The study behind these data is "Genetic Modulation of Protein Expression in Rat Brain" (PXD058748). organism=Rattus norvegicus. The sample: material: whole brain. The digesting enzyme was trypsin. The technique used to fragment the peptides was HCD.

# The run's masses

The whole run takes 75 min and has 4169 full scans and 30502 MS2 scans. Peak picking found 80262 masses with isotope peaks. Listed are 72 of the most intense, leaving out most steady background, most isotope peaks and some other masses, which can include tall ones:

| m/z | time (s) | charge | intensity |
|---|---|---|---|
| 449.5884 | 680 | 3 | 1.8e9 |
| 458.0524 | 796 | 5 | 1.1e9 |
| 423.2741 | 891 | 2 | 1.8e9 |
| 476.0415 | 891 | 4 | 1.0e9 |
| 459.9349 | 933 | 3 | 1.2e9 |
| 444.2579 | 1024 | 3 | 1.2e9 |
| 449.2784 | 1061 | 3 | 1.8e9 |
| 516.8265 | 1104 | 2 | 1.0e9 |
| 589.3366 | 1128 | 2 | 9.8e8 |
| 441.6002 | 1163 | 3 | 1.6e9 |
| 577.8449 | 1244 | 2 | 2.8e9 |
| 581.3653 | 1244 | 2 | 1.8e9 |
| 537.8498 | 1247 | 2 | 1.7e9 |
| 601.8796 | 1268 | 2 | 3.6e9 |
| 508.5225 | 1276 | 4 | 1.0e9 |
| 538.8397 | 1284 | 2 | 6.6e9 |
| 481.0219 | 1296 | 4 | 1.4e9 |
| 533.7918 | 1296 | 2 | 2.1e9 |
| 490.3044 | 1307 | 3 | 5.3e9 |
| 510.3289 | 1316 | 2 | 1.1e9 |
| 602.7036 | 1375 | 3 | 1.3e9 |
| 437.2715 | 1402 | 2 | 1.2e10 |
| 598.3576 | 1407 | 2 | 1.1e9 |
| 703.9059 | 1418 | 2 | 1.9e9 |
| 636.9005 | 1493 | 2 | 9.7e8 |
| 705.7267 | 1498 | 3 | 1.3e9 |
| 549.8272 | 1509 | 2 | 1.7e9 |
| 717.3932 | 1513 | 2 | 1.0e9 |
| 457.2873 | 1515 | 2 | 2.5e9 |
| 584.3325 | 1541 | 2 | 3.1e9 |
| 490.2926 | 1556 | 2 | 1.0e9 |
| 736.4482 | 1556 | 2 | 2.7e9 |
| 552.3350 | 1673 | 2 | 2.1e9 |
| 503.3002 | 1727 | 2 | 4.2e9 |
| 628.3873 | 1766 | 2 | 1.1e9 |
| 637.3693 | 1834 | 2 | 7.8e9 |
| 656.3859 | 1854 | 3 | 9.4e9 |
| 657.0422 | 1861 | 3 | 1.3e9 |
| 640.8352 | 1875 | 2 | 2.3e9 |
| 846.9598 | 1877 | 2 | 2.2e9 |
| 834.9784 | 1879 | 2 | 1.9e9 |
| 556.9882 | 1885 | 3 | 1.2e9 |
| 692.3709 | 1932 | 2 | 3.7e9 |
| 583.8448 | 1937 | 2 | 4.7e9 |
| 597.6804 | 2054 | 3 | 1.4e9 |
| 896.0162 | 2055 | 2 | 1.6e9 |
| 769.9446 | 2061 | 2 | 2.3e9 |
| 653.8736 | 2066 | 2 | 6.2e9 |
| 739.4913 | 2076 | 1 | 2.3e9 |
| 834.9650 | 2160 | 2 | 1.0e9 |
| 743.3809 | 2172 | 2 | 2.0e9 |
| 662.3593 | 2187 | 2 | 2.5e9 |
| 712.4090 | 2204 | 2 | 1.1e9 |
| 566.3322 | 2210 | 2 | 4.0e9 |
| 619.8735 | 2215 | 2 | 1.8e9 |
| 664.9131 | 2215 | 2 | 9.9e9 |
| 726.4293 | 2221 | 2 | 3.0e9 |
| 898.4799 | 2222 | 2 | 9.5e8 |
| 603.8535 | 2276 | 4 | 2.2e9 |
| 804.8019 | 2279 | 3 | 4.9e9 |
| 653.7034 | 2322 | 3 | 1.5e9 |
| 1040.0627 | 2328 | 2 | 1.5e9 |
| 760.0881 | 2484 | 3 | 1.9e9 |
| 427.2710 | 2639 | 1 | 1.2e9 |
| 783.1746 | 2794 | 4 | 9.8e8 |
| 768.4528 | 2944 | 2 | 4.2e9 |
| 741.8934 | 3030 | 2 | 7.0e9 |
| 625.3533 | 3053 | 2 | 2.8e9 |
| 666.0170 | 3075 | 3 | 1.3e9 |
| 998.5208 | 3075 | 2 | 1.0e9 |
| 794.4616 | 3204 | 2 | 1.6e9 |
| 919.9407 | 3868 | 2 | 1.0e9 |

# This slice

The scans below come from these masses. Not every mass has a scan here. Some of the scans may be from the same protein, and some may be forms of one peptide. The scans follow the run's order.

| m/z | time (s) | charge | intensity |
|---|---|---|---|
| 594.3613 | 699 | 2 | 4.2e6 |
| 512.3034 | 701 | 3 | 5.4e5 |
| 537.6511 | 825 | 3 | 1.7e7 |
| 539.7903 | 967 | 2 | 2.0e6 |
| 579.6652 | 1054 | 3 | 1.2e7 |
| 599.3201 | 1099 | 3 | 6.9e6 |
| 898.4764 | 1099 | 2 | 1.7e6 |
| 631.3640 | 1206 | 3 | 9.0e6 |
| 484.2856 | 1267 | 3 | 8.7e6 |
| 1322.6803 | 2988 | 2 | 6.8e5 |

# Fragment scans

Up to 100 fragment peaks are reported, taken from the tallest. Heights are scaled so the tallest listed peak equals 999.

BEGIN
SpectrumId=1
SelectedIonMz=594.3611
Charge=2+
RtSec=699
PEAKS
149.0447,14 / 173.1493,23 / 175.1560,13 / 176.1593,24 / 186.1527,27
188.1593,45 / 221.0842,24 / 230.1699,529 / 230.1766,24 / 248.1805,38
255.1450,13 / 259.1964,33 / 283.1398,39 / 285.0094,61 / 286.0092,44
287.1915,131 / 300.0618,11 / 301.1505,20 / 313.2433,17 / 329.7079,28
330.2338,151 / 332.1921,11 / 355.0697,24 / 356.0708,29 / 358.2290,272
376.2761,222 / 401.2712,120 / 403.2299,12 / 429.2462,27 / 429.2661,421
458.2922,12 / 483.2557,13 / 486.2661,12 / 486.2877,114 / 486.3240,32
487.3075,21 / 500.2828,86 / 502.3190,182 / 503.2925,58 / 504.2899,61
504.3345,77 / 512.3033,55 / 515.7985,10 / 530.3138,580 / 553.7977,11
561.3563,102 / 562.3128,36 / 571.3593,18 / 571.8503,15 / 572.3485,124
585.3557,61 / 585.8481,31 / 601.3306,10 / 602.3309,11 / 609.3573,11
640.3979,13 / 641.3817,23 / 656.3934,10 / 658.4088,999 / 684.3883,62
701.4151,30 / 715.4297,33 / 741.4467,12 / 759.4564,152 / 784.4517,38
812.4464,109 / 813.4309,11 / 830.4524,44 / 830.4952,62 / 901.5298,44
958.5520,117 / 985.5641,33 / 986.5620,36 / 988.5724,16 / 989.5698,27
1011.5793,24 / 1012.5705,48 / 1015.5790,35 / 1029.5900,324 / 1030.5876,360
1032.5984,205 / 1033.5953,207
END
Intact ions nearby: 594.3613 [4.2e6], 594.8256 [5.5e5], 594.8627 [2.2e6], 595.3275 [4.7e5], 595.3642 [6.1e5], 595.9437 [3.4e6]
Peak annotations: 376.2761: y1 | 504.3345: y2 | 561.3563: y3 | 658.4088: y4 | 329.7079: y4^2 | 759.4564: y5 | 830.4952: y6 | 901.5298: y7 | 287.1915: b1 | 358.2290: b2 | 429.2661: b3 | 530.3138: b4 | 684.3883: b6 | 812.4464: b7 | 486.3240: y2-18 | 487.3075: y2-17 | 640.3979: y4-18 | 641.3817: y4-17 | 741.4467: y5-18 | 512.3033: b4-18 | 609.3573: b5-18 | 259.1964: a1 | 330.2338: a2 | 401.2712: a3 | 502.3190: a4 | 656.3934: a6 | 784.4517: a7 | 585.3557: p-18^2 | 585.8481: p-17^2 | 283.1398: int(PGQ) | 230.1699: tag ion
Candidate: [+229.1629]-GAATPGQK[+229.1629]
Posterior probability: 99%
Competing matches: none
Protein: Microtubule-associated protein tau (Mapt, P19332)

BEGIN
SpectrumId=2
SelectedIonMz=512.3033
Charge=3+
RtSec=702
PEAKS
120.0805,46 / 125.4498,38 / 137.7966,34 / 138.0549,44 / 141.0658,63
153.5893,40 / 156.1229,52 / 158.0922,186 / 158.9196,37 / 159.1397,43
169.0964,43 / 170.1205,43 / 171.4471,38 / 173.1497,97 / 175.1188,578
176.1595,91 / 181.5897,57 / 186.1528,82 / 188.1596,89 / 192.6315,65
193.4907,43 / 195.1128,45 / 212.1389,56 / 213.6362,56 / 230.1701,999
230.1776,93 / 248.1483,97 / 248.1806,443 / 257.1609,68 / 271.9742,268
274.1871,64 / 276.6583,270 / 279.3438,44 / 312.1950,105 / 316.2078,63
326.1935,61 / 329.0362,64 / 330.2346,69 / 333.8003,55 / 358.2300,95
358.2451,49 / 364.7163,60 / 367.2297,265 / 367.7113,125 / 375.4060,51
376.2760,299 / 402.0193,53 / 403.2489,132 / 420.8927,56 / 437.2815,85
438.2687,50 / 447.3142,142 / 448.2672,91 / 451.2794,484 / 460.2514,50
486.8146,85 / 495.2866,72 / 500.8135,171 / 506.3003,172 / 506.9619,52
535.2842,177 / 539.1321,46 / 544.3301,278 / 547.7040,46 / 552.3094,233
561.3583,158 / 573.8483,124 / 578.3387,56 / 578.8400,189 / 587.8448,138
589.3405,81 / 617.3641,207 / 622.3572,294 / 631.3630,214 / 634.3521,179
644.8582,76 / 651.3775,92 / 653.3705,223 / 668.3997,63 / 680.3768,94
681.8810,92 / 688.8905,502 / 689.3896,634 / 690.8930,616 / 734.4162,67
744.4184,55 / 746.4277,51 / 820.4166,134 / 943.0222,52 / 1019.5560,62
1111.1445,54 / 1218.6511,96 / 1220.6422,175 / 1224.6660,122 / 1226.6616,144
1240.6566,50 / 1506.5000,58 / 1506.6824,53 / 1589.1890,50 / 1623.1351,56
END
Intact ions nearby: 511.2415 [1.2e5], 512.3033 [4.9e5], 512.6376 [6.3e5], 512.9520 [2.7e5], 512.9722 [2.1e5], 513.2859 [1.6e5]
Peak annotations: 175.1188: y1 | 274.1871: y2 | 535.2842: y5 | 634.3521: y6 | 820.4166: y8 | 589.3405: y9^2 | 358.2300: b1 | 358.2451: b2^2 | 451.2794: b4^2 | 500.8135: b5^2 | 544.3301: b6^2 | 587.8448: b7^2 | 631.3630: b8^2 | 158.0922: y1-17 | 257.1609: y2-17 | 578.8400: b7-18^2 | 622.3572: b8-18^2 | 330.2346: a1 | 506.3003: p-18^3 | 230.1701: tag ion
Candidate: [+229.1629]-QK[+229.1629]GEVSSSVR
Posterior probability: 99%
Competing matches: none
Protein: Similar to alpha4-b protein (Predicted) (Igbp1b, A6IMM1)

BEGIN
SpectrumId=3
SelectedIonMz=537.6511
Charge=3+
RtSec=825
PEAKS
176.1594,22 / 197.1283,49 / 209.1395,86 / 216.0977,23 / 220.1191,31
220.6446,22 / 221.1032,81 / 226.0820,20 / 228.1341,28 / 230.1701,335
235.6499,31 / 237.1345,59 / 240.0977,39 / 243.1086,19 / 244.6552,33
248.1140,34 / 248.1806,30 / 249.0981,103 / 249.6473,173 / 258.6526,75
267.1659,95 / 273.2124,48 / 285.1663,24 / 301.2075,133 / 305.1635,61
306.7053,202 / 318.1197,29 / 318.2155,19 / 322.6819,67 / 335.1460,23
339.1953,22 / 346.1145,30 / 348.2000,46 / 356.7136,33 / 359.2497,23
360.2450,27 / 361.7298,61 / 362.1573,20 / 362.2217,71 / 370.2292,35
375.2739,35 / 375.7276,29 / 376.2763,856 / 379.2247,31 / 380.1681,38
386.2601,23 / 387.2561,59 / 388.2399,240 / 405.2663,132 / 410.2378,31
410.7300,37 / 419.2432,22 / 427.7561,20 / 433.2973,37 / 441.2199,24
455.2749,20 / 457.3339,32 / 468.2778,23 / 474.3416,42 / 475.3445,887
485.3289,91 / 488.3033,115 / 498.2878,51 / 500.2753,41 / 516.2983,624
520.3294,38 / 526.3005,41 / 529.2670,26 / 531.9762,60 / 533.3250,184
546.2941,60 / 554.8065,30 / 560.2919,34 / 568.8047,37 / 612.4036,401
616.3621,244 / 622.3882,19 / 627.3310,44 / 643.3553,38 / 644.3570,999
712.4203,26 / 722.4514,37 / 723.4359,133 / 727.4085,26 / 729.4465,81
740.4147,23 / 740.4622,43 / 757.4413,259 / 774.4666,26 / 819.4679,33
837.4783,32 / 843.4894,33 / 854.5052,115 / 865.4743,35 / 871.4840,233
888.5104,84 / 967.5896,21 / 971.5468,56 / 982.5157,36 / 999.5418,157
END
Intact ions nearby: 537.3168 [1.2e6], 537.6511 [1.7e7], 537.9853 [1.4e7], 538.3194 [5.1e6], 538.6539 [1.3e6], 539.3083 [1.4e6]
Peak annotations: 376.2763: y1 | 475.3445: y2 | 612.4036: y3 | 306.7053: y3^2 | 740.4622: y4 | 854.5052: y5 | 427.7561: y5^2 | 967.5896: y6 | 301.2075: b1 | 388.2399: b2 | 516.2983: b3 | 644.3570: b4 | 757.4413: b5 | 871.4840: b6 | 999.5418: b7 | 568.8047: b8^2 | 359.2497: y1-17 | 457.3339: y2-18 | 722.4514: y4-18 | 723.4359: y4-17 | 362.2217: y4-17^2 | 837.4783: y5-17 | 419.2432: y5-17^2 | 370.2292: b2-18 | 498.2878: b3-18 | 627.3310: b4-17 | 740.4147: b5-17 | 982.5157: b7-17 | 560.2919: b8-17^2 | 273.2124: a1 | 360.2450: a2 | 488.3033: a3 | 616.3621: a4 | 729.4465: a5 | 843.4894: a6 | 971.5468: a7 | 531.9762: p-17^3 | 209.1395: int(HV-28) | 216.0977: int(SQ) | 228.1341: int(IN) | 237.1345: int(HV) | 243.1086: int(NQ) | 380.1681: int(NQH) | 230.1701: tag ion
Candidate: [+229.1629]-ASQQINQHVK[+229.1629]
Posterior probability: 99%
Competing matches: none
Protein: Corticosteroid-binding globulin (Serpina6, P31211)

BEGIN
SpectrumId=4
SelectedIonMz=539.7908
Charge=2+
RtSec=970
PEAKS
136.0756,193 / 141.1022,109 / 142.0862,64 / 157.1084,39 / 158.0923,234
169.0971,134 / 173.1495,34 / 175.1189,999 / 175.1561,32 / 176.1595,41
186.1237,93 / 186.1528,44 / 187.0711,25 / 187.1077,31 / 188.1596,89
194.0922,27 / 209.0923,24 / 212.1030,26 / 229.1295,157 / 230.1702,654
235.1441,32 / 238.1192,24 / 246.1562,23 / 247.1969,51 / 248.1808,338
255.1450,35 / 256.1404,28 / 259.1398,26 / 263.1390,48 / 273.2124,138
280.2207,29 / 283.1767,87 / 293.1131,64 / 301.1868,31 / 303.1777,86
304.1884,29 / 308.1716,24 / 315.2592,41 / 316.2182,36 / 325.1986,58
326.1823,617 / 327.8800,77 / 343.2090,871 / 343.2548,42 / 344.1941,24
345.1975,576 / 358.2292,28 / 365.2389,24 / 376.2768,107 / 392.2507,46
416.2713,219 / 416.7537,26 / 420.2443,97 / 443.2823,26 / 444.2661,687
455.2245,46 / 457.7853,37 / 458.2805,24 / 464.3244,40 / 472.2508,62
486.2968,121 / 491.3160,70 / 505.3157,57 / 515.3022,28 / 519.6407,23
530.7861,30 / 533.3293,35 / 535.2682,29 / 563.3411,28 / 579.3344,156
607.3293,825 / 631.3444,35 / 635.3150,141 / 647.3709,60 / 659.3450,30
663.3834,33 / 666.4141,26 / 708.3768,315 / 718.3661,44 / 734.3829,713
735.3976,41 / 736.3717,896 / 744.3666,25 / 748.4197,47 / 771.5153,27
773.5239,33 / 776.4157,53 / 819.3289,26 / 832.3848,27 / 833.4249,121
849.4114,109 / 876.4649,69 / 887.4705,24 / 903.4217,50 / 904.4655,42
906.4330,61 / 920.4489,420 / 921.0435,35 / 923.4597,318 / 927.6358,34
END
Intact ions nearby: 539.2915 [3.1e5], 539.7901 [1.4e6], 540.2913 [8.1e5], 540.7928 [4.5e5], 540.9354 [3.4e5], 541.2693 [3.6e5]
Peak annotations: 175.1189: y1 | 246.1562: y2 | 343.2090: y3 | 472.2508: y4 | 635.3150: y5 | 734.3829: y6 | 345.1975: b1 | 444.2661: b2 | 607.3293: b3 | 736.3717: b4 | 833.4249: b5 | 904.4655: b6 | 157.1084: y1-18 | 158.0923: y1-17 | 229.1295: y2-17 | 325.1986: y3-18 | 326.1823: y3-17 | 455.2245: y4-17 | 718.3661: b4-18 | 416.2713: a2 | 579.3344: a3 | 708.3768: a4 | 876.4649: a6 | 530.7861: p-18^2 | 141.1022: int(PA-28) | 169.0971: int(PA) | 235.1441: int(VY-28) | 263.1390: int(VY) | 293.1131: int(YE) | 136.0756: imm. Y | 230.1702: tag ion
Candidate: [+229.1629]-DVYEPAR
Posterior probability: 99%
Competing matches: none
Protein: ADP-ribosylhydrolase ARH3 (Adprs, F7FP45)

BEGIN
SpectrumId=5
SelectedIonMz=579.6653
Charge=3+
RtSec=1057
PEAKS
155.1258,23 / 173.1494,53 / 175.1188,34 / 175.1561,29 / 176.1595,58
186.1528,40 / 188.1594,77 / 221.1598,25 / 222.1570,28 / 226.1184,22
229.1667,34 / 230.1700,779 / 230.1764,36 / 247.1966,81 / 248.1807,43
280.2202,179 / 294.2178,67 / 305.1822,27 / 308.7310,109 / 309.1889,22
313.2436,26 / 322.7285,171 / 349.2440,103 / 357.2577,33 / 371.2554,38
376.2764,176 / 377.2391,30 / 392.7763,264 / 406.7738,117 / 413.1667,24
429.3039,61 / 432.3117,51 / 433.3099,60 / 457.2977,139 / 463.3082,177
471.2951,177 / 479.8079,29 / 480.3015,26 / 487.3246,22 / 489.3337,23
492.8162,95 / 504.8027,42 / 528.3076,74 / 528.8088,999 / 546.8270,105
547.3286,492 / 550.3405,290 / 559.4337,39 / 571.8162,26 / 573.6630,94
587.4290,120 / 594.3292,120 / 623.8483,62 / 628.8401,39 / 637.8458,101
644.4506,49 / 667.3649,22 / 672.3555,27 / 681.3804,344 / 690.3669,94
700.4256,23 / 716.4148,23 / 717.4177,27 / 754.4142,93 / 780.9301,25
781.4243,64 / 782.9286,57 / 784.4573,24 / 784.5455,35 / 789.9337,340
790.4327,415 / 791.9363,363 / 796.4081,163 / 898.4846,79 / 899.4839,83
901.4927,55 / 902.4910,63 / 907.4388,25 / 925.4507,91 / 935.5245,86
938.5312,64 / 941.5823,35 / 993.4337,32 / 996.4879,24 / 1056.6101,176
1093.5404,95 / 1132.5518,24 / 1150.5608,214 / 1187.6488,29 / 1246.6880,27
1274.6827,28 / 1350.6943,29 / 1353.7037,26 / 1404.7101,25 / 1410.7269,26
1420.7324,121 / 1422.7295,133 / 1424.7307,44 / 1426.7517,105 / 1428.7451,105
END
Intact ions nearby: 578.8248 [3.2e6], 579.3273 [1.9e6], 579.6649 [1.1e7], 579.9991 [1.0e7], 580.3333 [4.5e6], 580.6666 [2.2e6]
Peak annotations: 376.2764: y1 | 463.3082: y2 | 550.3405: y3 | 681.3804: y4 | 796.4081: y5 | 925.4507: y6 | 996.4879: y7 | 1093.5404: y8 | 1150.5608: y9 | 587.4290: b1 | 294.2178: b1^2 | 644.4506: b2 | 322.7285: b2^2 | 371.2554: b3^2 | 406.7738: b4^2 | 941.5823: b5 | 471.2951: b5^2 | 1056.6101: b6 | 528.8088: b6^2 | 1187.6488: b7 | 594.3292: b7^2 | 1274.6827: b8 | 637.8458: b8^2 | 907.4388: y6-18 | 1132.5518: y9-18 | 628.8401: b8-18^2 | 672.3555: b9-18^2 | 559.4337: a1 | 1246.6880: a8 | 573.6630: p-18^3 | 226.1184: int(GPA) | 413.1667: int(PAED) | 230.1700: tag ion
Candidate: [+229.1629]-K[+229.1629]GPAEDMSSK[+229.1629]
Posterior probability: 99%
Competing matches: none
Protein: Cytoskeleton-associated protein 5 (Ckap5, A0A8I6ALB1)

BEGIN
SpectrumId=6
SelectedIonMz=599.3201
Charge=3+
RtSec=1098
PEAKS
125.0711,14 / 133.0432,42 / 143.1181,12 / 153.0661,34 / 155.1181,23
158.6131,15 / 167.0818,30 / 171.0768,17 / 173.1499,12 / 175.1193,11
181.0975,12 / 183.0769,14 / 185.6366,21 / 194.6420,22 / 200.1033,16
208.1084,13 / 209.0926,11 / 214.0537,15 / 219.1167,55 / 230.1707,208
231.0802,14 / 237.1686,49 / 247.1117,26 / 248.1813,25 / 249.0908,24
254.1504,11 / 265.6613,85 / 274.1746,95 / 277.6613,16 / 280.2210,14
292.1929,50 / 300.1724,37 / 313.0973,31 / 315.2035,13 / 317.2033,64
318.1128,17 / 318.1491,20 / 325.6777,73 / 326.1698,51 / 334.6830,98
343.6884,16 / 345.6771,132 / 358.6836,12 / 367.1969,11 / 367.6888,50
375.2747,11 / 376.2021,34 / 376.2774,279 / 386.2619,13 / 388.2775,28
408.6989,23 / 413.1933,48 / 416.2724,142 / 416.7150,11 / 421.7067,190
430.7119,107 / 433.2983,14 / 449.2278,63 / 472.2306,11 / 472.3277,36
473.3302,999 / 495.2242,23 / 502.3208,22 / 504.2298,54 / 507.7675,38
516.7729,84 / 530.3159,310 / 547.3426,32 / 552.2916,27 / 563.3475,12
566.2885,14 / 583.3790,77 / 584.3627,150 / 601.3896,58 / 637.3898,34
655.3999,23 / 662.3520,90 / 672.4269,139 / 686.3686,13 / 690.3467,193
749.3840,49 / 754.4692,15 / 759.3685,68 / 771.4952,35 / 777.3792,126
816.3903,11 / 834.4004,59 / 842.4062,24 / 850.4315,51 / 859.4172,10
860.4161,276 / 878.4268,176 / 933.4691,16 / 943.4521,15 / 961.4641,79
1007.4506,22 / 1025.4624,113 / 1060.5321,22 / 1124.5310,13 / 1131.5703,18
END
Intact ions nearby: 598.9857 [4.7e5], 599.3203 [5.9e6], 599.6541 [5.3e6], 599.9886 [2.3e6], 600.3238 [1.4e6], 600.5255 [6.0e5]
Peak annotations: 376.2774: y1 | 473.3302: y2 | 237.1686: y2^2 | 601.3896: y3 | 672.4269: y4 | 771.4952: y5 | 317.2033: b1 | 416.2724: b2 | 530.3159: b3 | 690.3467: b4 | 777.3792: b5 | 878.4268: b6 | 1025.4624: b7 | 1124.5310: b8 | 583.3790: y3-18 | 584.3627: y3-17 | 655.3999: y4-17 | 754.4692: y5-17 | 759.3685: b5-18 | 860.4161: b6-18 | 961.4641: b7-64 | 1007.4506: b7-18 | 1060.5321: b8-64 | 1131.5703: b9-64 | 388.2775: a2 | 502.3208: a3 | 662.3520: a4 | 749.3840: a5 | 850.4315: a6 | 200.1033: int(AQ) | 219.1167: int(M[+15.9949]V-28) | 231.0802: int(TM[+15.9949]-18) | 247.1117: int(M[+15.9949]V) | 249.0908: int(TM[+15.9949]) | 318.1491: int(M[+15.9949]VA) | 133.0432: imm. C(cam) | 230.1707: tag ion
Candidate: [+229.1629]-SVNC[+57.0215]STM[+15.9949]VAQPK[+229.1629]
Posterior probability: 99%
Competing matches: none
Protein: Septin (Septin7, A2VCW8)

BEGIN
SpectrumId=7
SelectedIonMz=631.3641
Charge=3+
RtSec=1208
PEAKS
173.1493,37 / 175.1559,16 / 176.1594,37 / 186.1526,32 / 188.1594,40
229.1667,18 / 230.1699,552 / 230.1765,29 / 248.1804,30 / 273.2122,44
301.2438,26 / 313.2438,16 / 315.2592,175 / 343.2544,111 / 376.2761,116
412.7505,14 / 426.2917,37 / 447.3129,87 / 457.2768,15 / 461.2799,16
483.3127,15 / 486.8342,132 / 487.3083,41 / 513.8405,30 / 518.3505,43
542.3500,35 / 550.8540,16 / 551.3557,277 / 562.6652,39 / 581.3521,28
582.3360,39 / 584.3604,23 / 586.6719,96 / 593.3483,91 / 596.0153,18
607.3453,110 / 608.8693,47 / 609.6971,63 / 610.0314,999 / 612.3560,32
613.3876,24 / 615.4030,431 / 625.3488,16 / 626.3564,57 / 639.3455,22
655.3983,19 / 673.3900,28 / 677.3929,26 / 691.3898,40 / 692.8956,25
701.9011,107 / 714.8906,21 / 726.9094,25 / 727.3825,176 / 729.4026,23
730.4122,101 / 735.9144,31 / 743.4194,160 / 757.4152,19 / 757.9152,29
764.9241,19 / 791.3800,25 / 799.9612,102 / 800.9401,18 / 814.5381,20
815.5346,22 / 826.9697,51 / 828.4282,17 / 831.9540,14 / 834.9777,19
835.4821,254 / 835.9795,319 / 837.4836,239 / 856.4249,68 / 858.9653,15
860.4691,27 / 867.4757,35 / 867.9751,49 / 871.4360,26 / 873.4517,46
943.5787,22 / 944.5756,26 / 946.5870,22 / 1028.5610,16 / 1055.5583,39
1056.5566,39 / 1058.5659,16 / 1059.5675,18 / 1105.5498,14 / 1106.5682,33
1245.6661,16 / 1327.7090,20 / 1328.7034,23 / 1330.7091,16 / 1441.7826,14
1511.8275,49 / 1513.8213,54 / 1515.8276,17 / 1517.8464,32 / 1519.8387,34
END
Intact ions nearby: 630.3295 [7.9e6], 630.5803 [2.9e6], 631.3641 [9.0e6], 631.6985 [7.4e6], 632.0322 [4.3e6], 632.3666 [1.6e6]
Peak annotations: 376.2761: y1 | 447.3129: y2 | 518.3505: y3 | 615.4030: y4 | 486.8342: y5^2 | 551.3557: y6^2 | 608.8693: y7^2 | 673.3900: y8^2 | 701.9011: y9^2 | 343.2544: b1 | 791.3800: b5 | 639.3455: b7^2 | 542.3500: y6-18^2 | 692.8956: y9-18^2 | 426.2917: b2-64 | 483.3127: b3-64 | 612.3560: b4-64 | 727.3825: b5-64 | 856.4249: b6-64 | 315.2592: a1 | 610.0314: p-64^3 | 584.3604: int(EK[+229.1629]P) | 655.3983: int(EK[+229.1629]PA) | 230.1699: tag ion
Candidate: [+229.1629]-LM[+15.9949]GEDEK[+229.1629]PAAK[+229.1629]
Posterior probability: 99%
Competing matches: none
Protein: Prefoldin subunit 2 (Pfdn2, B0BN18)

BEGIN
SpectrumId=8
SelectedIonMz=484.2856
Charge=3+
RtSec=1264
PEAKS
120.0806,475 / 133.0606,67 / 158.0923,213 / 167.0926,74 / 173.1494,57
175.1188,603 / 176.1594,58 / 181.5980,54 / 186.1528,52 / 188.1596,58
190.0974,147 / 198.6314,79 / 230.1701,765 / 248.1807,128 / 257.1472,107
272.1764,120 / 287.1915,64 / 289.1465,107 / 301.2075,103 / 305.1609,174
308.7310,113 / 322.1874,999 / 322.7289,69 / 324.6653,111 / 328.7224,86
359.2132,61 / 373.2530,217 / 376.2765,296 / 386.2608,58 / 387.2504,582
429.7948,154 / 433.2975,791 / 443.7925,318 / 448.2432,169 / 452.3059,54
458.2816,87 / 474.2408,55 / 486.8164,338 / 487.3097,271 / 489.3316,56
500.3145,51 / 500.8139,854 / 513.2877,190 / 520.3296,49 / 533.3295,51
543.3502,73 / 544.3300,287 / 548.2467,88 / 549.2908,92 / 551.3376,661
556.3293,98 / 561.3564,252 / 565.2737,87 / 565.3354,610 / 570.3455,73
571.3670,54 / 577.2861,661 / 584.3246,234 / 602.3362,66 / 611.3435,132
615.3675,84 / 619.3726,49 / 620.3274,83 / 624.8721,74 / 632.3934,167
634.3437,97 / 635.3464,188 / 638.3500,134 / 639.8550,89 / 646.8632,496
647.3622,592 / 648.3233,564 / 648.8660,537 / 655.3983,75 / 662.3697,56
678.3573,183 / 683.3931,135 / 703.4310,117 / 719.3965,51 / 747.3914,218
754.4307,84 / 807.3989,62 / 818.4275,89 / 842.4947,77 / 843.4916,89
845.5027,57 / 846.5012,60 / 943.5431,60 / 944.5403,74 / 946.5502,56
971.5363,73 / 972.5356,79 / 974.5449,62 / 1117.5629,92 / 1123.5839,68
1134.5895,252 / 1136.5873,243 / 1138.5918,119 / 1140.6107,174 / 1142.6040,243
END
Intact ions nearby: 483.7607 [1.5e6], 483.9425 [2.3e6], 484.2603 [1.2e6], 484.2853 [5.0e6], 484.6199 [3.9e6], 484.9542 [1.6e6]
Peak annotations: 175.1188: y1 | 322.1874: y2 | 565.2737: y4 | 678.3573: y5 | 807.3989: y6 | 287.1915: b1 | 322.7289: b2^2 | 387.2504: b3^2 | 443.7925: b4^2 | 500.8139: b5^2 | 565.3354: b6^2 | 158.0923: y1-17 | 305.1609: y2-17 | 548.2467: y4-17 | 556.3293: b6-18^2 | 120.0806: imm. F | 230.1701: tag ion
Candidate: [+229.1629]-GK[+229.1629]ELNEFR
Posterior probability: 99%
Competing matches: none
Protein: Prefoldin subunit 2 (Pfdn2, B0BN18)

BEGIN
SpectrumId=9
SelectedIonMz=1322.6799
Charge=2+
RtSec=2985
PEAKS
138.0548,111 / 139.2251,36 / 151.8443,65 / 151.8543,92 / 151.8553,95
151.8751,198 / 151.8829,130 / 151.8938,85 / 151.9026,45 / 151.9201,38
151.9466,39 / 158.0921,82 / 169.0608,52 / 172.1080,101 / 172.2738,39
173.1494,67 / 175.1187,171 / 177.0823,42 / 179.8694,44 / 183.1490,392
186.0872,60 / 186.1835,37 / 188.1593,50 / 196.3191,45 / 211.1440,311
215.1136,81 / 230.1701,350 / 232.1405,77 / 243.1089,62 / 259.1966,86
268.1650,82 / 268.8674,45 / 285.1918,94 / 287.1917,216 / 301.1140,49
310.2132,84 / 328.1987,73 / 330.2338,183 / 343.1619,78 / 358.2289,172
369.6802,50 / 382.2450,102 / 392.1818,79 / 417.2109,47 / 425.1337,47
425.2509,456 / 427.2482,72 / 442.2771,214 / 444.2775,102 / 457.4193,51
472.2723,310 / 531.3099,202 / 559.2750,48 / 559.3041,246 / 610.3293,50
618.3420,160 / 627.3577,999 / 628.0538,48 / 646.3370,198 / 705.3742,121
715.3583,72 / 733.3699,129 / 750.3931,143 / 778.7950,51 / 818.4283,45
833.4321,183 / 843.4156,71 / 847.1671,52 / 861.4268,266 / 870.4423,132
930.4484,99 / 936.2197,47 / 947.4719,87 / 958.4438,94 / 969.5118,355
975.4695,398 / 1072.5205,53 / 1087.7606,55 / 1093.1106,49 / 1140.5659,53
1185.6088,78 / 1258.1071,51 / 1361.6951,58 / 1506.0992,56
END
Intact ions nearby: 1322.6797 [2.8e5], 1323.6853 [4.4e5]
Peak annotations: 175.1187: y1 | 232.1405: y2 | 442.2771: y4 | 627.3577: y6 | 870.4423: y9 | 969.5118: y10 | 287.1917: b1 | 358.2289: b2 | 472.2723: b3 | 559.3041: b4 | 646.3370: b5 | 733.3699: b6 | 861.4268: b7 | 975.4695: b8 | 1072.5205: b9 | 1185.6088: b10 | 158.0921: y1-17 | 215.1136: y2-17 | 328.1987: y3-17 | 425.2509: y4-17 | 610.3293: y6-17 | 715.3583: b6-18 | 843.4156: b7-18 | 958.4438: b8-17 | 259.1966: a1 | 330.2338: a2 | 444.2775: a3 | 531.3099: a4 | 618.3420: a5 | 705.3742: a6 | 833.4321: a7 | 947.4719: a8 | 183.1490: int(PL-28) | 186.0872: int(AN) | 211.1440: int(PL) | 243.1089: int(QN) | 268.1650: int(PLG) | 301.1140: int(DGQ) | 310.2132: int(PLV) | 343.1619: int(DVGA) | 392.1818: int(YLD) | 230.1701: tag ion
Candidate: [+229.1629]-GANSSSQNPLVYLDVGADGQPLGR
Posterior probability: 99%
Competing matches: none
Protein: Peptidyl-prolyl cis-trans isomerase F, mitochondrial (Ppif, P29117)

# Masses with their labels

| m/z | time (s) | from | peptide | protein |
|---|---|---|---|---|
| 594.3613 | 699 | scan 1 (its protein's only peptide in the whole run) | [+229.1629]-GAATPGQK[+229.1629] | Mapt (rests on one peptide) |
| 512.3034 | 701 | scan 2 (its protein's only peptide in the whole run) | [+229.1629]-QK[+229.1629]GEVSSSVR | Igbp1b (rests on one peptide) |
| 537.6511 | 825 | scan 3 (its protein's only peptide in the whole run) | [+229.1629]-ASQQINQHVK[+229.1629] | Serpina6 (rests on one peptide) |
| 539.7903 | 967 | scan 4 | [+229.1629]-DVYEPAR | Adprs |
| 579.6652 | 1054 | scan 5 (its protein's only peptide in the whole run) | [+229.1629]-K[+229.1629]GPAEDMSSK[+229.1629] | Ckap5 (rests on one peptide) |
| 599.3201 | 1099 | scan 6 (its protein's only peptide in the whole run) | [+229.1629]-SVNC[+57.0215]STM[+15.9949]VAQPK[+229.1629] | Septin7 (rests on one peptide) |
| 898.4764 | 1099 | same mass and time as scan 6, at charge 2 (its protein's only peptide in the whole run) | [+229.1629]-SVNC[+57.0215]STM[+15.9949]VAQPK[+229.1629] | Septin7 (rests on one peptide) |
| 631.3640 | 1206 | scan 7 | [+229.1629]-LM[+15.9949]GEDEK[+229.1629]PAAK[+229.1629] | Pfdn2 |
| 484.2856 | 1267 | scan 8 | [+229.1629]-GK[+229.1629]ELNEFR | Pfdn2 |
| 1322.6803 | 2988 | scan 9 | [+229.1629]-GANSSSQNPLVYLDVGADGQPLGR | Ppif |

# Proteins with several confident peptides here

- Scans 7 and 8: 2 peptides of Prefoldin subunit 2 (Pfdn2, B0BN18). These scans cover residues 112-119 and 126-136 of its 154 residues.